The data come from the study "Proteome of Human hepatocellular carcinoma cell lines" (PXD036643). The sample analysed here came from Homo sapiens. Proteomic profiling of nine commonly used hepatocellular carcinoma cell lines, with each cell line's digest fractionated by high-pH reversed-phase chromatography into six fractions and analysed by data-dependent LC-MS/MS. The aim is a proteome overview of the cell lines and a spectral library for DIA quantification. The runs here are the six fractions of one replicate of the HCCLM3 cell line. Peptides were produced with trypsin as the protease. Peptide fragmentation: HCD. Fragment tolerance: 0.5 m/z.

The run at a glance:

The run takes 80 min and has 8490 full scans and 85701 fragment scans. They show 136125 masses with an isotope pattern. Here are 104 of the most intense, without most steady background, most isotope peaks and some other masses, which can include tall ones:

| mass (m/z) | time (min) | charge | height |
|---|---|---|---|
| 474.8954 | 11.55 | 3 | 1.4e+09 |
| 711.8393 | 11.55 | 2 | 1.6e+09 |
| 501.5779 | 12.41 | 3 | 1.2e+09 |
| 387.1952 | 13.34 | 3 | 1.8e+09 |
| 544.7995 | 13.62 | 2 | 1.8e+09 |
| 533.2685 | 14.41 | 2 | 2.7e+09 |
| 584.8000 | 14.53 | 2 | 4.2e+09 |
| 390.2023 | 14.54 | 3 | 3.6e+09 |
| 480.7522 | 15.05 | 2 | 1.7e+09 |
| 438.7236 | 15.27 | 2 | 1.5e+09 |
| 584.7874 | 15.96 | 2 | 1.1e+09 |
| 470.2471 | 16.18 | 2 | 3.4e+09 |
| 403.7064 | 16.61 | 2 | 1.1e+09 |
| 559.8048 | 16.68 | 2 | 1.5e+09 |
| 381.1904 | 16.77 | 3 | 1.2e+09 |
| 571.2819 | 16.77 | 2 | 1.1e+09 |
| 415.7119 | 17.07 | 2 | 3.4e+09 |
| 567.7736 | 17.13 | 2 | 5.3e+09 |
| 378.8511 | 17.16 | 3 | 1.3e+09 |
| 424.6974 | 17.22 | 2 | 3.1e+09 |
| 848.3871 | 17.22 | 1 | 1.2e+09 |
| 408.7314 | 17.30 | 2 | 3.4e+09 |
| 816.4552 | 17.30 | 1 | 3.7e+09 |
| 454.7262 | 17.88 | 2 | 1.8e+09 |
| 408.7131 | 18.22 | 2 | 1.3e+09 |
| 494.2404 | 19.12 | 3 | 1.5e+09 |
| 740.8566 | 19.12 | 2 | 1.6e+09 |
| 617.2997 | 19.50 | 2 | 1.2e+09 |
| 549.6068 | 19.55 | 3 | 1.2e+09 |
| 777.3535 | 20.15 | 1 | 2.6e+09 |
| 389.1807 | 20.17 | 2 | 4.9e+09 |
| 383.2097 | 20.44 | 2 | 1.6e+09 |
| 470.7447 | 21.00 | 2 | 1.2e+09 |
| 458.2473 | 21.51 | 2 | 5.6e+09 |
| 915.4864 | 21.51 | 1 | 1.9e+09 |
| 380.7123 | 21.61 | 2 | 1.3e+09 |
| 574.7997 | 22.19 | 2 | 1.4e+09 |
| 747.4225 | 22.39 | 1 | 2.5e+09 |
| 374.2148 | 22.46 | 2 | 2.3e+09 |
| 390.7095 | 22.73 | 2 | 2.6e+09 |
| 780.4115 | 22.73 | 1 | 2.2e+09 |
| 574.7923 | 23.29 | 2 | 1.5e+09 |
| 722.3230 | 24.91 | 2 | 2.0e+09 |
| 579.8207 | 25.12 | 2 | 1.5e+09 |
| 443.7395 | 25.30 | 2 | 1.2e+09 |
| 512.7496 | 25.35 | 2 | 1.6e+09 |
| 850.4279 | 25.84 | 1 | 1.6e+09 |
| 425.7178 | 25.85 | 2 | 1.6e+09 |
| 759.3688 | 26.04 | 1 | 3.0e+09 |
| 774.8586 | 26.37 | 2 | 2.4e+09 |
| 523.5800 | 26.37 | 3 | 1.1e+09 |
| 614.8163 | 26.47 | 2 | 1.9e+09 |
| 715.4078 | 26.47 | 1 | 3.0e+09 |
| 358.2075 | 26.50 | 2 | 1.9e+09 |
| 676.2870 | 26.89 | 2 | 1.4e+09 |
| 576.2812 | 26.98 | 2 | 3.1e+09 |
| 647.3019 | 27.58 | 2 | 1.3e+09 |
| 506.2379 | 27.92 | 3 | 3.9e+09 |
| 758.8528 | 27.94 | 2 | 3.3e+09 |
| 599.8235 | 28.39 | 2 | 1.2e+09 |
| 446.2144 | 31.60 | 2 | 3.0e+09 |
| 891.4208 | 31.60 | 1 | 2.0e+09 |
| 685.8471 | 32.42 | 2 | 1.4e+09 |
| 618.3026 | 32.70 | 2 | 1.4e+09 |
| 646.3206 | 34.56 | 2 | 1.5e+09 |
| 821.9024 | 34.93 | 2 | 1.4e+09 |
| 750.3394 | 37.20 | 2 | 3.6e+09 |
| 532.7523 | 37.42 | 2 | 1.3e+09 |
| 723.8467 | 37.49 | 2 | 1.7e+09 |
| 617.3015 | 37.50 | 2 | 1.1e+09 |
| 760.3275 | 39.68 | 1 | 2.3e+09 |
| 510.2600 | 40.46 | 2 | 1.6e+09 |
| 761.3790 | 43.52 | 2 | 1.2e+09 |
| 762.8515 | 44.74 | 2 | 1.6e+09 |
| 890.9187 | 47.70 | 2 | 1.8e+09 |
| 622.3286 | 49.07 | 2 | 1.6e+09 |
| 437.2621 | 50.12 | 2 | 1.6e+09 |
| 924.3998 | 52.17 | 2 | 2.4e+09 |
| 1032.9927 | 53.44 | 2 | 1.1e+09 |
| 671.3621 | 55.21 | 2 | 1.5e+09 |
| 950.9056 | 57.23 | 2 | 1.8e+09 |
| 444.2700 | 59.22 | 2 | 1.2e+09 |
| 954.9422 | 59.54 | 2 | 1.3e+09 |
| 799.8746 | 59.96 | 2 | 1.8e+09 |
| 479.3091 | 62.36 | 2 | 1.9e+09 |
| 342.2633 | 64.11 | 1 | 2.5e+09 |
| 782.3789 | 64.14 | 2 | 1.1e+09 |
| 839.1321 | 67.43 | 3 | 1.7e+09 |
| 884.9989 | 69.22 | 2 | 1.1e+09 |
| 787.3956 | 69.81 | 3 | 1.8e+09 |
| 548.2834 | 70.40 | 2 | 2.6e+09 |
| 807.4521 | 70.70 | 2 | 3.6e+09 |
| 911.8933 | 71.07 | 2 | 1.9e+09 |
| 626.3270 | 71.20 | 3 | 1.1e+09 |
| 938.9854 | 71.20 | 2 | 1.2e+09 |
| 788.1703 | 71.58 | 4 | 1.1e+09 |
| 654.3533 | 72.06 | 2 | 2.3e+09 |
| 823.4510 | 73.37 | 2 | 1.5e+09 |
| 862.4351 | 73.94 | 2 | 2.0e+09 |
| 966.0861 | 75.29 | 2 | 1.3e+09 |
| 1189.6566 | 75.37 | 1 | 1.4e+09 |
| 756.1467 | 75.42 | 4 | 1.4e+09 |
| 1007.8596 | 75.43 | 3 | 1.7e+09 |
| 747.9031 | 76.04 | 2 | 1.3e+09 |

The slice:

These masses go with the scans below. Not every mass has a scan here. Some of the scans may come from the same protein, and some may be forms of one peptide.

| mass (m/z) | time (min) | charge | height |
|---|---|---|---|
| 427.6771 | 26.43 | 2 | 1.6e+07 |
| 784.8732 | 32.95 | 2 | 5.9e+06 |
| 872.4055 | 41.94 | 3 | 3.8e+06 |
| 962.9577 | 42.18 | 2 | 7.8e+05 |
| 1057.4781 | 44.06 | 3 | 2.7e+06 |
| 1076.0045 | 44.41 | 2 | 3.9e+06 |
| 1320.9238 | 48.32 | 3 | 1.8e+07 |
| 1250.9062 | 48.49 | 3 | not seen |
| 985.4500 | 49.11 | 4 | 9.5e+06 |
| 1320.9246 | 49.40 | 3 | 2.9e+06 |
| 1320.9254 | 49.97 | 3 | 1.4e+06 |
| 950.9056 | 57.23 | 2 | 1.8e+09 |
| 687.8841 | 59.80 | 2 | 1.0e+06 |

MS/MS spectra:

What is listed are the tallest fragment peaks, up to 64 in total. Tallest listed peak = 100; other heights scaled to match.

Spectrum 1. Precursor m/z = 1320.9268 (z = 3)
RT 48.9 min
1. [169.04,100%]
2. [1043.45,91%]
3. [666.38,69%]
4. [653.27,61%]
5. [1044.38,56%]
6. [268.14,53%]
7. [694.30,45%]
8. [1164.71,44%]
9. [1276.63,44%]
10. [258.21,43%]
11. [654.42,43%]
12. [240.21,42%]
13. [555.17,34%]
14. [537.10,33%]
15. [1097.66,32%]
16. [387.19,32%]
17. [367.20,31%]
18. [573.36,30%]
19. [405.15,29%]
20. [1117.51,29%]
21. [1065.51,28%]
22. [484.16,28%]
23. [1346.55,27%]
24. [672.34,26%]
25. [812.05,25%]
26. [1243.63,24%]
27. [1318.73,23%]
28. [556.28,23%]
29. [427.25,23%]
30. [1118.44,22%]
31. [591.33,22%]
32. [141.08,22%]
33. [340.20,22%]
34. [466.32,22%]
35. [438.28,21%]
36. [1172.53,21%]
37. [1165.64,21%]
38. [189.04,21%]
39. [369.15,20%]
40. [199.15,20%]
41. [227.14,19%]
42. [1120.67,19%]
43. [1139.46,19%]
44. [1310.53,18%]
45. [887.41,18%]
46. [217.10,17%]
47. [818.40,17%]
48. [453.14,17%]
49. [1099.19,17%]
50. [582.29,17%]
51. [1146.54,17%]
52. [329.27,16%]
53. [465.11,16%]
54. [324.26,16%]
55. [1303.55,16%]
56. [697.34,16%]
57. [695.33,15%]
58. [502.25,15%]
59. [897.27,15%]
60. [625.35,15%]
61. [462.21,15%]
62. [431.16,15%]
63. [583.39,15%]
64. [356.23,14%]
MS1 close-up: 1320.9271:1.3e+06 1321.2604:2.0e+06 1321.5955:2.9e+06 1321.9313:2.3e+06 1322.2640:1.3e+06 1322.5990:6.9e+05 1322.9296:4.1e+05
Call: STSEPAVPPEEAEPHTEPEEQVPVEAEPQNIEDEAK, carrying a sodium ion in place of a proton (+21.982 Da) at an undetermined site
Confidence: possible, 40%
Fragment assignments:
1043.45: y9
1044.38: y9 M+1
555.17: b6-H2O
387.19: b4-H2O
405.15: b4
484.16: b5-H2O
1346.55: b13
672.34: b7
1243.63: y11
591.33: y5
1172.53: y10
189.04: b2
818.40: y7
1146.54: b11
329.27: y3-H2O
502.25: b5
462.21: y4

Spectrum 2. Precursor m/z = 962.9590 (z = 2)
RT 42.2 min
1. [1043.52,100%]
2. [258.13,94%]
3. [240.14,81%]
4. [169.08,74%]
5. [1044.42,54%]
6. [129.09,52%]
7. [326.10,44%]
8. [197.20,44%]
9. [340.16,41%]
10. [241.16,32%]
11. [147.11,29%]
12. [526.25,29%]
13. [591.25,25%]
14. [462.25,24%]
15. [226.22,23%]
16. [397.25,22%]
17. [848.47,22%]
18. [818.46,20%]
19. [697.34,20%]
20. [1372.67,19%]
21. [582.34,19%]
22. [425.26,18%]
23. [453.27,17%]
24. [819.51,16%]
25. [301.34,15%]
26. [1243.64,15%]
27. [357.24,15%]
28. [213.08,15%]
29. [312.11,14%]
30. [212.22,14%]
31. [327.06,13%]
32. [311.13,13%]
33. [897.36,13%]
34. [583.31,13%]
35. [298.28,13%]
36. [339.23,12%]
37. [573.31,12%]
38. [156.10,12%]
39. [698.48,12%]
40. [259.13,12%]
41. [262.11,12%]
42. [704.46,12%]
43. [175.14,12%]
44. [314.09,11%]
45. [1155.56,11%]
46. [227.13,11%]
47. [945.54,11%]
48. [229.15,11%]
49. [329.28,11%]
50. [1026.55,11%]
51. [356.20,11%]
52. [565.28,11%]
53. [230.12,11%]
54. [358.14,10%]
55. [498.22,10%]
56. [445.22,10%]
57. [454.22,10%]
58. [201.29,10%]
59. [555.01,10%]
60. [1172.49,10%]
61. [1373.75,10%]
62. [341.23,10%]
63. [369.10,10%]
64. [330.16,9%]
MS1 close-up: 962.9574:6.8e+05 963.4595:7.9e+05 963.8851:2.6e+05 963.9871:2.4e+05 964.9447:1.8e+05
Call: EQVPVEAEPQNIEDEAK
Confidence: confident, 99%
Fragment assignments:
1043.52: y9
258.13: b2
240.14: b2-H2O
1044.42: y9 M+1
129.09: y1-H2O
340.16: b3-NH3
147.11: y1
591.25: y5
462.25: y4
818.46: y7
1372.67: y12
1243.64: y11
357.24: b3
339.23: b3-H2O
573.31: y5-H2O
704.46: y6
1155.56: y10-NH3
329.28: a3 or y3-H2O
445.22: y4-NH3
454.22: b4
1172.49: y10
1373.75: y12 M+1

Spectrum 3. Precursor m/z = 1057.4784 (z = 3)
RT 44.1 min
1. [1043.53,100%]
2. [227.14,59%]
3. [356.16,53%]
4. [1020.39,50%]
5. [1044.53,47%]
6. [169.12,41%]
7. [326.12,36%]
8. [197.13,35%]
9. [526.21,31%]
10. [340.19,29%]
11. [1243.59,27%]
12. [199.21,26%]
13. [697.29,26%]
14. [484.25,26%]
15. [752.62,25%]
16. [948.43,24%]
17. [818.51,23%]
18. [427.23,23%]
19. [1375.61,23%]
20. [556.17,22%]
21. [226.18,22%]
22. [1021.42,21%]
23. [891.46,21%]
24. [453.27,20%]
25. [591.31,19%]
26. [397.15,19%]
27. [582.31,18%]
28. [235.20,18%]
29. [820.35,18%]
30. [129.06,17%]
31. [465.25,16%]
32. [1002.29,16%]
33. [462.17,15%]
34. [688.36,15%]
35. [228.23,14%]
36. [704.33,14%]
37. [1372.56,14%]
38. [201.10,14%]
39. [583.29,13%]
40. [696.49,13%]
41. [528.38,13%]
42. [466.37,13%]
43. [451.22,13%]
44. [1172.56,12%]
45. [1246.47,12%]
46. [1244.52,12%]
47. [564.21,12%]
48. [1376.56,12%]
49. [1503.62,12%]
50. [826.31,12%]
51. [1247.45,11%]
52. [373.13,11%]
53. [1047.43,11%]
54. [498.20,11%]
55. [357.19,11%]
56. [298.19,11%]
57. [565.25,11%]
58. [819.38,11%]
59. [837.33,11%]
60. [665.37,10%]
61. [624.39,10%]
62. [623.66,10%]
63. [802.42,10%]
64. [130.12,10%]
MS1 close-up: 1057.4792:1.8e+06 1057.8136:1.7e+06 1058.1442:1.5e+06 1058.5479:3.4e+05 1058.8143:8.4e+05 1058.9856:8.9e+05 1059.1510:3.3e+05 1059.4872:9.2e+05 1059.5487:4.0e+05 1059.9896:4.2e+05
Relative to scan 2, this peptide measures about 1245.51 Da heavier. Recurring here: scan 2's y4, y5, y6, y7, y9, y10, y11 and y12. Shifted by that mass: scan 2's b2 to 1503.62 (b13 here).
Call: PEEAEPHTEPEEQVPVEAEPQNIEDEAK
Confidence: confident, 99%
Fragment assignments:
1043.53: y9
227.14: b2
356.16: b3
1020.39: b9
1044.53: y9 M+1
1243.59: y11
199.21: a2
752.62: b13 2+
818.51: y7
427.23: b4
1375.61: b12
556.17: b5
1021.42: b9 M+1
891.46: b8
591.31: y5
129.06: y1-H2O
462.17: y4
688.36: b12 2+
704.33: y6
1372.56: y12
1172.56: y10
1246.47: b11
1244.52: y11 M+1
1376.56: b12 M+1
1503.62: b13
1247.45: b11 M+1
357.19: b3 M+1
819.38: y7 M+1

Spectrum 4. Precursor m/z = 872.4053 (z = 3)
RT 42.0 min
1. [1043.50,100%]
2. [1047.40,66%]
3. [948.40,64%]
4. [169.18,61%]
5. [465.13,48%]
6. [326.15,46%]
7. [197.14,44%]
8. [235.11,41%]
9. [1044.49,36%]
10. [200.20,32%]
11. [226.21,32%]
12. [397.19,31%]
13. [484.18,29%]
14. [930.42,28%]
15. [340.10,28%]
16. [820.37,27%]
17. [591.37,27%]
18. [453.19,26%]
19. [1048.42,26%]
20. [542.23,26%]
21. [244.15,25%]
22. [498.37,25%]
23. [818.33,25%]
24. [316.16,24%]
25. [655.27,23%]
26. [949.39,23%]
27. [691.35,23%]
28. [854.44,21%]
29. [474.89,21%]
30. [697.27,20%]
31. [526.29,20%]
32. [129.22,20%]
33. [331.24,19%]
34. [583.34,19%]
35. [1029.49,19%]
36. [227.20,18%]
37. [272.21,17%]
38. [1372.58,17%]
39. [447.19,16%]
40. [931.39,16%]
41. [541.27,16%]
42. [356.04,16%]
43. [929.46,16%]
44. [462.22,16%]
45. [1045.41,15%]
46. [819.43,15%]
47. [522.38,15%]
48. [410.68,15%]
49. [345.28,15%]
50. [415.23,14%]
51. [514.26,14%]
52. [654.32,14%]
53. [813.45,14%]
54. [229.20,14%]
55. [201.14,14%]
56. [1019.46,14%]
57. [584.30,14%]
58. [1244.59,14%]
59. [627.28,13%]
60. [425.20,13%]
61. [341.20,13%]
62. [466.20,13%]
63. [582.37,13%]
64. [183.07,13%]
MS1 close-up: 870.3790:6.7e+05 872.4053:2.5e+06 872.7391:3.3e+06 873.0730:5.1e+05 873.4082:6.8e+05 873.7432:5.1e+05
Against scan 3, this peptide measures about 555.22 Da lighter. Recurring here: scan 3's y4, y5, y7 and y9. Shifted by that mass, divided by the ion's charge: scan 3's b9 to 465.13 (b4 here), b11 to 691.35 (b6 here), b12 to 820.37 (b7 here), b12 2+ to 410.68 (b7 2+ here), b13 to 948.40 (b8 here).
Call: PHTEPEEQVPVEAEPQNIEDEAK
Confidence: confident, 99%
Fragment assignments:
1043.50: y9
1047.40: b9
948.40: b8
465.13: b4
235.11: b2
1044.49: y9 M+1
200.20: y2-H2O
930.42: b8-H2O
820.37: b7
591.37: y5
1048.42: b9 M+1
818.33: y7
949.39: b8 M+1
691.35: b6
474.89: b8 2+
1029.49: b9-H2O
1372.58: y12 or b12
447.19: b4-H2O
929.46: y8-NH3
462.22: y4
819.43: y7 M+1
522.38: y9 2+
410.68: b7 2+
466.20: b4 M+1

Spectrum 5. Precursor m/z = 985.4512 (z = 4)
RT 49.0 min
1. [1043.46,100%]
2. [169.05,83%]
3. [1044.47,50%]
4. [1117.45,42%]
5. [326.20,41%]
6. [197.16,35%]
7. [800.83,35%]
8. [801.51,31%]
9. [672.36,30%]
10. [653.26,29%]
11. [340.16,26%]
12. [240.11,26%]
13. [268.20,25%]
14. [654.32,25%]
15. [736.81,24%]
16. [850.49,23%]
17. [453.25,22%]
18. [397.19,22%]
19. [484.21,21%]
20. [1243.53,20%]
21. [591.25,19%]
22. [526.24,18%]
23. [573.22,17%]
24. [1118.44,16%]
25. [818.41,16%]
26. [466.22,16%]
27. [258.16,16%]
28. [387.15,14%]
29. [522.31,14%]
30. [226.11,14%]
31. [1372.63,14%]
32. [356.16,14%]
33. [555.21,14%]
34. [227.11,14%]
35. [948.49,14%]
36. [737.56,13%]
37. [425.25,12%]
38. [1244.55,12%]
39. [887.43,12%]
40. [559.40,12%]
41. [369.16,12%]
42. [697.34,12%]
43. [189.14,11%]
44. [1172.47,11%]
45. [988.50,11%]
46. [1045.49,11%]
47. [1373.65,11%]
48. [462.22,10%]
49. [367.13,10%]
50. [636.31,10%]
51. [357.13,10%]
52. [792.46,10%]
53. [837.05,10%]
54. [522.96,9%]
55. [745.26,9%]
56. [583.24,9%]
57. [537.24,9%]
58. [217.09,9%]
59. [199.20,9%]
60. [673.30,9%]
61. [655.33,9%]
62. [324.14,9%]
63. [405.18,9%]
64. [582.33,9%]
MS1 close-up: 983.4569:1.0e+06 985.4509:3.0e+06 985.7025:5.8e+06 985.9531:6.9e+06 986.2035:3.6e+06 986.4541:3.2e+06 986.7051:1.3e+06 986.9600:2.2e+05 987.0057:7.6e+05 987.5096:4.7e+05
Against scan 3, this peptide measures about 768.36 Da heavier. The peaks in common include scan 3's y4, y5, y7, y9, y10, y11 and y12.
Call: STSEPAVPPEEAEPHTEPEEQVPVEAEPQNIEDEAK
Confidence: probable, 90%
Fragment assignments:
1043.46: y9
1044.47: y9 M+1
672.36: b7
484.21: b5-H2O
1243.53: y11
591.25: y5
573.22: b6
818.41: y7
258.16: b3-H2O
387.15: b4-H2O
522.31: y9 2+
1372.63: y12
555.21: b6-H2O
1244.55: y11 M+1
189.14: b2
1172.47: y10
1373.65: y12 M+1
462.22: y4
673.30: b7 M+1
405.18: b4

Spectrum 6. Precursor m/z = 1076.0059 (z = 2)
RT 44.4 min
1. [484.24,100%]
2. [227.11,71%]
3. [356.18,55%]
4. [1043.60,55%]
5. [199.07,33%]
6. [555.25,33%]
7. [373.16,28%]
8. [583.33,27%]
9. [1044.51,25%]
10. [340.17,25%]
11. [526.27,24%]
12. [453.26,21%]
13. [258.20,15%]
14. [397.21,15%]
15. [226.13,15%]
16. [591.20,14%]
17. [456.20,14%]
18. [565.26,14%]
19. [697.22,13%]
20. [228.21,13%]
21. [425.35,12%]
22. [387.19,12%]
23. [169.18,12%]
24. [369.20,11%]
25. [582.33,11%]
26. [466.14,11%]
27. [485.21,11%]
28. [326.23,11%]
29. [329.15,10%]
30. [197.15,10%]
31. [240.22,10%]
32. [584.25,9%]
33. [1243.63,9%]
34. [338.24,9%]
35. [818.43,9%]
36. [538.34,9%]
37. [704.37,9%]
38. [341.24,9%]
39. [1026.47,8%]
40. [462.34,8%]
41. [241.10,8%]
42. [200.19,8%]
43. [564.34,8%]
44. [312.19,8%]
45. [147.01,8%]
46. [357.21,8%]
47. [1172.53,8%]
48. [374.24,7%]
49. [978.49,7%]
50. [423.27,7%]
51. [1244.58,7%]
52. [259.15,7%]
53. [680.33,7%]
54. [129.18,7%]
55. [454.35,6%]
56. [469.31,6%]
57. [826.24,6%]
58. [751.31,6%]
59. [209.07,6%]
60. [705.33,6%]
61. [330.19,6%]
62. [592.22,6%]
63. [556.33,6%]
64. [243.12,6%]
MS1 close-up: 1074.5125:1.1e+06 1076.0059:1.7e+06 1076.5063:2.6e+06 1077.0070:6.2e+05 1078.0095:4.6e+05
Against scan 2, the neutral mass is about 226.09 Da heavier. Recurring here: that scan's y1, y4, y5, y6, y7, y9, y10 and y11. Moved by the same mass: scan 2's b2 to 484.24 (b4 here), b3 to 583.33 (b5 here), b4 to 680.33 (b6 here).
Call: PEEQVPVEAEPQNIEDEAK
Confidence: confident, 99%
Fragment assignments:
484.24: b4
227.11: b2
356.18: b3
1043.60: y9
199.07: a2
555.25: a5
583.33: b5
1044.51: y9 M+1
591.20: y5
456.20: a4
565.26: b5-H2O
466.14: b4-H2O
485.21: b4 M+1
329.15: y3-H2O
584.25: b5 M+1
1243.63: y11
338.24: b3-H2O
818.43: y7
704.37: y6
1026.47: y9-NH3
462.34: y4
147.01: y1
357.21: b3 M+1
1172.53: y10
1244.58: y11 M+1
680.33: b6
129.18: y1-H2O
751.31: a7
209.07: b2-H2O
592.22: y5 M+1

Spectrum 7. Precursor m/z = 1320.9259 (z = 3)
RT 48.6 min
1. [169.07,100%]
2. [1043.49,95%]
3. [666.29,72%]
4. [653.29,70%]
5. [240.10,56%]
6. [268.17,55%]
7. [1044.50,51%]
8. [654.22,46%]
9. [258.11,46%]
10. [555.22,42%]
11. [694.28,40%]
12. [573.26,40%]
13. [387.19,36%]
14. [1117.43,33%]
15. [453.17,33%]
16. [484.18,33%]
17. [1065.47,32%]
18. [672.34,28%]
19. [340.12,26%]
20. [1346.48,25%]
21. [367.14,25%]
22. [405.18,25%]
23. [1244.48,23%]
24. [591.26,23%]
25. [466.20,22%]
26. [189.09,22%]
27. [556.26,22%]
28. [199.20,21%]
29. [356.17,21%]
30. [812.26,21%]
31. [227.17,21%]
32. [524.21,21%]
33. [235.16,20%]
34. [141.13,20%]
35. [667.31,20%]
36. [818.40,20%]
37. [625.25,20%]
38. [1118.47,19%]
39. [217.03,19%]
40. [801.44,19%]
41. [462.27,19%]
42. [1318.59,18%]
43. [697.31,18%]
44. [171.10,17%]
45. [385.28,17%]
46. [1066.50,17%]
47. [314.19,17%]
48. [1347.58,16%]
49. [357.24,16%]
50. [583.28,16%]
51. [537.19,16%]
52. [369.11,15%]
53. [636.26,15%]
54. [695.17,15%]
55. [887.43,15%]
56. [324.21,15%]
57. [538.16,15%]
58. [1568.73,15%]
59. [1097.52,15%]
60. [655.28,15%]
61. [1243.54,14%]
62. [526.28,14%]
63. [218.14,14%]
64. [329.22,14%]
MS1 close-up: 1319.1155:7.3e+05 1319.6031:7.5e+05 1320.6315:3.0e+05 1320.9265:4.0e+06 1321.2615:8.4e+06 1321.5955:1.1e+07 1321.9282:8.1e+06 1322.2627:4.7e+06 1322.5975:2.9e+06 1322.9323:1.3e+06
Call: STSEPAVPPEEAEPHTEPEEQVPVEAEPQNIEDEAK and a sodium ion in place of a proton (+21.982 Da), position not fixed by the fragments
Confidence: possible, 40%
Fragment assignments:
1043.49: y9
1044.50: y9 M+1
258.11: b3-H2O
555.22: b6-H2O
573.26: b6
387.19: b4-H2O
484.18: b5-H2O
672.34: b7
1346.48: b13
405.18: b4
591.26: y5
189.09: b2
818.40: y7
801.44: y7-NH3
462.27: y4
1318.59: a13
171.10: b2-H2O
385.28: b8 2+
1347.58: b13 M+1
1568.73: y14
1097.52: y29 3+
1243.54: y11
218.14: y2
329.22: y3-H2O

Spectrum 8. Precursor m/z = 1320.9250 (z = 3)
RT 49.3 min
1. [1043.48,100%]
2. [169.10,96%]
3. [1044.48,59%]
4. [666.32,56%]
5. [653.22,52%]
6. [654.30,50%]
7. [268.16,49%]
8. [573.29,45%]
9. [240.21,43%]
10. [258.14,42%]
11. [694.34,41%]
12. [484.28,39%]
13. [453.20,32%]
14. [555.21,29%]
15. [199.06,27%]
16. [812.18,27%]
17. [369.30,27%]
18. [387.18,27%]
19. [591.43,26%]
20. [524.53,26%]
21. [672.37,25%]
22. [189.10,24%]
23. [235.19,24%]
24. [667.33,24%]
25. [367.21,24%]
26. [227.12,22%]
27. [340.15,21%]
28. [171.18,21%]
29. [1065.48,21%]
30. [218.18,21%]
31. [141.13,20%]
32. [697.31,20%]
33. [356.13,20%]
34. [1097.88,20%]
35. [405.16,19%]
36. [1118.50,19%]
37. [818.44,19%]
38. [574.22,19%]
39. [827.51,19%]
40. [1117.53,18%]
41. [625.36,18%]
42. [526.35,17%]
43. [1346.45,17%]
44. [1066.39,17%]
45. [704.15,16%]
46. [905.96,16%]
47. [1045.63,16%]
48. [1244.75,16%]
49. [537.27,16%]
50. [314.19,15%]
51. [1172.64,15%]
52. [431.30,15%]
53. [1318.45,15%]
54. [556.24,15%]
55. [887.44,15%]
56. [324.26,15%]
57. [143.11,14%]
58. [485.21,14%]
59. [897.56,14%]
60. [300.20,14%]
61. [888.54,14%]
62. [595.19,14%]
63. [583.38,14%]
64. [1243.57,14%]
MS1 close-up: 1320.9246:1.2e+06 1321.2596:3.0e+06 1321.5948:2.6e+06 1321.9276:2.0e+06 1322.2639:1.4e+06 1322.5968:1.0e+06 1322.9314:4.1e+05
Call: STSEPAVPPEEAEPHTEPEEQVPVEAEPQNIEDEAK plus a sodium ion in place of a proton (+21.982 Da), site not determined
Confidence: possible, 40%
Fragment assignments:
1043.48: y9
1044.48: y9 M+1
258.14: b3-H2O
694.34: b7
591.43: y5
189.10: b2
171.18: b2-H2O
218.18: y2
1118.50: a11
818.44: y7
1346.45: b13
704.15: y6
905.96: b17 2+
1172.64: y10
595.19: b6
1243.57: y11

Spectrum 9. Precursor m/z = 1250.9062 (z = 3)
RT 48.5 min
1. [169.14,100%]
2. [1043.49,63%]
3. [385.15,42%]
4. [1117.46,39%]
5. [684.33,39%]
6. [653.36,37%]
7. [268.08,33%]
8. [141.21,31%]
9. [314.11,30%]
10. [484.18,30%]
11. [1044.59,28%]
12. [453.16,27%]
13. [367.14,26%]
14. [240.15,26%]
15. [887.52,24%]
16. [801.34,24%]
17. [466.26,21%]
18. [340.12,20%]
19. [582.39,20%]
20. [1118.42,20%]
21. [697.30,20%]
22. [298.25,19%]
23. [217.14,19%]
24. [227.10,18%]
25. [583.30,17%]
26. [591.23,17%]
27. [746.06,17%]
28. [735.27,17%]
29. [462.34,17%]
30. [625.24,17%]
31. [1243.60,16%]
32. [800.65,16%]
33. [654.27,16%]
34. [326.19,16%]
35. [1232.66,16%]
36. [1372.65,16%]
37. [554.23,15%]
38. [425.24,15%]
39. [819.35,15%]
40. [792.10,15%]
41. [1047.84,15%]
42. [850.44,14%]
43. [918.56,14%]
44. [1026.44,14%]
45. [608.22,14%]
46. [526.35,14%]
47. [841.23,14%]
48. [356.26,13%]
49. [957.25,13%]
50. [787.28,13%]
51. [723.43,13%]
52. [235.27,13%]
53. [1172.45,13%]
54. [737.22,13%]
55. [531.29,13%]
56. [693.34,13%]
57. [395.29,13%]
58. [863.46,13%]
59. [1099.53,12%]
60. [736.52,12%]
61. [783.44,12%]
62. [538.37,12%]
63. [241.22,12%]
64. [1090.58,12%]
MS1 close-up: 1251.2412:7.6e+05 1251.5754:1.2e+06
Against scan 5, the neutral mass is about 188.08 Da lighter. Recurring here: scan 5's y4, y5, y9, y10, y11 and y12. Moved by the same mass: that scan's b4 to 217.14 (b2 here), b6 to 385.15 (b4 here), b7 to 484.18 (b5 here).
Call: SEPAVPPEEAEPHTEPEEQVPVEAEPQNIEDEAK
Confidence: probable, 90%
Fragment assignments:
1043.49: y9
385.15: b4
314.11: b3
484.18: b5
1044.59: y9 M+1
367.14: b4-H2O
801.34: y7-NH3 or b15 2+
466.26: b5-H2O
217.14: b2
591.23: y5
462.34: y4
1243.60: y11
1372.65: y12
1026.44: y9-NH3
1172.45: y10
736.52: b14 2+ or y13 2+

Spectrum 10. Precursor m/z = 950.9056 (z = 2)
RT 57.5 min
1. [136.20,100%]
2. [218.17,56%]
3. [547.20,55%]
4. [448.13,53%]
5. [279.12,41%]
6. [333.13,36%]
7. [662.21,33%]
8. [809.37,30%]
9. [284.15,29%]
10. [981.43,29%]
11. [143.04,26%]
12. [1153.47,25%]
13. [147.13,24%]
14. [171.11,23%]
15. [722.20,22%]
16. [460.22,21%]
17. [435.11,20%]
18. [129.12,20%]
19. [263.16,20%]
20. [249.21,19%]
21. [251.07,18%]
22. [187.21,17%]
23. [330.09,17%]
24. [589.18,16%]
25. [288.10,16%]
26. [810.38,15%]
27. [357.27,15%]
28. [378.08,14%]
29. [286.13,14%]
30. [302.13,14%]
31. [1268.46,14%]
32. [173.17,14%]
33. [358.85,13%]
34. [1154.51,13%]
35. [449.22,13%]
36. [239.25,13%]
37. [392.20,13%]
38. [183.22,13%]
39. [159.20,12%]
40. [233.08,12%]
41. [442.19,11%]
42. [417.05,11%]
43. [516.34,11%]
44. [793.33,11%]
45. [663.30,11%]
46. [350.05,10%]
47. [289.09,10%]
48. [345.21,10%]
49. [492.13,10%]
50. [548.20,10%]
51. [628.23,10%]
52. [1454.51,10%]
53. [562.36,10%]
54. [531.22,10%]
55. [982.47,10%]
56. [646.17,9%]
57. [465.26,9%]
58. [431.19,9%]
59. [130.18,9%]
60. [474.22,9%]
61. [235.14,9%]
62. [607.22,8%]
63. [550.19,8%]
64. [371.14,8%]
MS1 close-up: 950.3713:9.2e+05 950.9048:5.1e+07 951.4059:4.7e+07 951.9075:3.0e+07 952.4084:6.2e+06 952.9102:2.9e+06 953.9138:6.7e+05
Call: LGIYDADGDGDFDVDDAK
Confidence: confident, 99%
Fragment assignments:
136.20: imm. Y
218.17: y2
547.20: y5
448.13: y4
333.13: y3
662.21: y6
809.37: y7
284.15: b3
981.43: y9
143.04: a2
1153.47: y11
147.13: y1
171.11: b2
129.12: y1-H2O
810.38: y7 M+1
1268.46: y12
1154.51: y11 M+1
449.22: y4 M+1
663.30: y6 M+1
548.20: y5 M+1
1454.51: y14
562.36: b5
982.47: y9 M+1
431.19: y4-NH3

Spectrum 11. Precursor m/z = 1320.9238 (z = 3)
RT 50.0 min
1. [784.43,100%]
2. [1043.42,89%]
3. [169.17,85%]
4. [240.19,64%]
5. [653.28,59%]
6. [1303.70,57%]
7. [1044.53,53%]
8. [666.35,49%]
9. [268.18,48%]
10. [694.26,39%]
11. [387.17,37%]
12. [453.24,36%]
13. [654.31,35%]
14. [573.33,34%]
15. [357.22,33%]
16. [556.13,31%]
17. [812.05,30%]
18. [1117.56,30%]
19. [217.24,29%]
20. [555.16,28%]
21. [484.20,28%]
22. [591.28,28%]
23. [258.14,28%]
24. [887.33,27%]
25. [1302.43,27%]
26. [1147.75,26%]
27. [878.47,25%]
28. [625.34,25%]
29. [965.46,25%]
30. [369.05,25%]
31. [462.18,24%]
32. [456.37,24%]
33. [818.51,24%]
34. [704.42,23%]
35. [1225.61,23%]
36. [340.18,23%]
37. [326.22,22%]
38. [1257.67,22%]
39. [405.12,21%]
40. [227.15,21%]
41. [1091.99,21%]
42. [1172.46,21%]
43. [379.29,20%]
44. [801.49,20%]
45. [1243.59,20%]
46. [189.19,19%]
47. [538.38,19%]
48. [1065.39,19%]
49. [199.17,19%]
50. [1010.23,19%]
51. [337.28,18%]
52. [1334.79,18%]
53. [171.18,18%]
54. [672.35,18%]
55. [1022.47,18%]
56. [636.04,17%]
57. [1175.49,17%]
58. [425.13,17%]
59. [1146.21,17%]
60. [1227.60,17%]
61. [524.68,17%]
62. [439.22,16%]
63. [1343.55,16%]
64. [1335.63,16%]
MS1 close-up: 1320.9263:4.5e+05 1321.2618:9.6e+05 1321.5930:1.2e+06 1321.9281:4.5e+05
Call: STSEPAVPPEEAEPHTEPEEQVPVEAEPQNIEDEAK, carrying a sodium ion in place of a proton (+21.982 Da) at an undetermined site
Confidence: possible, 40%
Fragment assignments:
1043.42: y9
1044.53: y9 M+1
694.26: b7
591.28: y5
258.14: b3-H2O
1147.75: b21 2+
462.18: y4
818.51: y7
704.42: y6
1225.61: y11-H2O
1172.46: y10
1243.59: y11
189.19: b2

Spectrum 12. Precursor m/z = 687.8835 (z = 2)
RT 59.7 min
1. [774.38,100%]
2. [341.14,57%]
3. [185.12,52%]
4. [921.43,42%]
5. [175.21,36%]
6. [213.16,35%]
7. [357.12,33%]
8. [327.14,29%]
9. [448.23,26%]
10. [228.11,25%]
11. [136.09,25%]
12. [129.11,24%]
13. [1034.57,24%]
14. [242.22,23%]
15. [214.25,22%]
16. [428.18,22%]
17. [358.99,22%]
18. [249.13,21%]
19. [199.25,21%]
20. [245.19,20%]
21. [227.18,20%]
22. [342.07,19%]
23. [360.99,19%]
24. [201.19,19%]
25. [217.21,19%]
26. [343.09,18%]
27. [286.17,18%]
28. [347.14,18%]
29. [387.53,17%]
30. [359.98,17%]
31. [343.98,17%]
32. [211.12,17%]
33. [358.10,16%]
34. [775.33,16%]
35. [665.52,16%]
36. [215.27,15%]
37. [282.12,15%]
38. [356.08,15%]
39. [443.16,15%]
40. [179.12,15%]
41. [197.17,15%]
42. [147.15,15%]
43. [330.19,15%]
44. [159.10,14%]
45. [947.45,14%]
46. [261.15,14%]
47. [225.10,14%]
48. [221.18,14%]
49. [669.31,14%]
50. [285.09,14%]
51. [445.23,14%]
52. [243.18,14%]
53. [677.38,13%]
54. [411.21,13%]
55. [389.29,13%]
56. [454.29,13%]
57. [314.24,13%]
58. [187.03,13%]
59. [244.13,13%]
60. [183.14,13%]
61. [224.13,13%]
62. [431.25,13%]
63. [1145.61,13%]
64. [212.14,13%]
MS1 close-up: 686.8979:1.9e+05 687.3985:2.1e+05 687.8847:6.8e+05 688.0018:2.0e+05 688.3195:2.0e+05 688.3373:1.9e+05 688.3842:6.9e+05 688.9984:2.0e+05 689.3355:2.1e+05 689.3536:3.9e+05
Call: LVQLFPNDTSLK
Confidence: confident, 99%
Fragment assignments:
774.38: y7
341.14: b3
185.12: a2
921.43: y8
213.16: b2
448.23: y4
129.11: y1-H2O
1034.57: y9
242.22: y2-H2O
347.14: y3
775.33: y7 M+1
147.15: y1
330.19: y3-NH3 or y6-H2O 2+
677.38: y6
454.29: b4
431.25: y4-NH3
1145.61: y10-NH3

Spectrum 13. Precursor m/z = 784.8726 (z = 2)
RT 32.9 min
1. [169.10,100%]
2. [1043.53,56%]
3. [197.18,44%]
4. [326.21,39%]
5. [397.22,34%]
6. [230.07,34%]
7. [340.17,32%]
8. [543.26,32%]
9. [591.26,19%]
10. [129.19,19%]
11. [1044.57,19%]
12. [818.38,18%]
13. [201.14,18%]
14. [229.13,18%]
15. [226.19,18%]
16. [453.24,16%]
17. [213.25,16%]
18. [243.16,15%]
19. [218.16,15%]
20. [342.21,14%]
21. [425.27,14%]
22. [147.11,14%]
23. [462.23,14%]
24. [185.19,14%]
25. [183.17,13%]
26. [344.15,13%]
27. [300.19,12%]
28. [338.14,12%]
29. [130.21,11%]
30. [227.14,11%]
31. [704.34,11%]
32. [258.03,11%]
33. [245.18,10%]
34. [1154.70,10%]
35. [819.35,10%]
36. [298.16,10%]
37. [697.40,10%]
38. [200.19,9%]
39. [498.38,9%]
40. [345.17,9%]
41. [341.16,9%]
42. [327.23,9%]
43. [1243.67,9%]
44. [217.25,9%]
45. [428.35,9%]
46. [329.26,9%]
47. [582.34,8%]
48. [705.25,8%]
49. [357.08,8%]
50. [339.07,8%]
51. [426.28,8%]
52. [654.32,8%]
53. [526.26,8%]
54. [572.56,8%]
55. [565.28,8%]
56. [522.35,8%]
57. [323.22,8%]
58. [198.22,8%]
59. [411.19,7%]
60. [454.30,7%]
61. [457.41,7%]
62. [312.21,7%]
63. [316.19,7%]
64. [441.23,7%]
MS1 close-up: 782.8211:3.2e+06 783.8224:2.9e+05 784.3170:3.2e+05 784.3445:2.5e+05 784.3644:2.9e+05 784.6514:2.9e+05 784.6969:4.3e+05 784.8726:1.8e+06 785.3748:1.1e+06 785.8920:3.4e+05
Against scan 2, this peptide measures about 356.17 Da lighter. Recurring here: scan 2's y1, y4, y5, y6, y7, y9 and y11.
Call: PVEAEPQNIEDEAK
Confidence: confident, 99%
Fragment assignments:
169.10: a2
1043.53: y9
197.18: b2
326.21: b3
397.22: b4
591.26: y5
129.19: y1-H2O
1044.57: y9 M+1
818.38: y7
201.14: y2-NH3
218.16: y2
147.11: y1
462.23: y4
704.34: y6
819.35: y7 M+1
298.16: a3
200.19: y2-H2O
1243.67: y11
329.26: y3-H2O
526.26: b5
522.35: y9 2+

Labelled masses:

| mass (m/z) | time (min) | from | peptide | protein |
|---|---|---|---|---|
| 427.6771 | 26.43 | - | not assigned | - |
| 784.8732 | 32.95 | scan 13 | PVEAEPQNIEDEAK | ASPH |
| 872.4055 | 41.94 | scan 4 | PHTEPEEQVPVEAEPQNIEDEAK | ASPH |
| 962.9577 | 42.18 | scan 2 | EQVPVEAEPQNIEDEAK | ASPH |
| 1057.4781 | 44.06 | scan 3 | PEEAEPHTEPEEQVPVEAEPQNIEDEAK | ASPH |
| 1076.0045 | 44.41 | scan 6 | PEEQVPVEAEPQNIEDEAK | ASPH |
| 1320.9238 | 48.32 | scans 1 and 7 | STSEPAVPPEEAEPHTEPEEQVPVEAEPQNIEDEAK plus a sodium ion in place of a proton (+21.982 Da), site not determined (only a guess) | ASPH, if the peptide is right |
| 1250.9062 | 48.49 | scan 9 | SEPAVPPEEAEPHTEPEEQVPVEAEPQNIEDEAK | ASPH |
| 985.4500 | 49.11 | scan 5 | STSEPAVPPEEAEPHTEPEEQVPVEAEPQNIEDEAK | ASPH |
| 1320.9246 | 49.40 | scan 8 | STSEPAVPPEEAEPHTEPEEQVPVEAEPQNIEDEAK and a sodium ion in place of a proton (+21.982 Da), position not fixed by the fragments (only a guess) | ASPH, if the peptide is right |
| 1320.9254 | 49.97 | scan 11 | STSEPAVPPEEAEPHTEPEEQVPVEAEPQNIEDEAK with a sodium ion in place of a proton (+21.982 Da) (unlocalised) (only a guess) | ASPH, if the peptide is right |
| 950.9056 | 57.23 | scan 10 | LGIYDADGDGDFDVDDAK | ASPH |
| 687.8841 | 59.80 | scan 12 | LVQLFPNDTSLK | ASPH |

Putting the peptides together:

- Scans 2, 3, 4, 5, 6, 9, 10, 12 and 13: 9 peptides of Aspartyl/asparaginyl beta-hydroxylase (ASPH, Q12797). These scans cover residues 87-104, 113-148 and 446-457 of its 758 residues. Scans 1, 7, 8 and 11 may belong here too.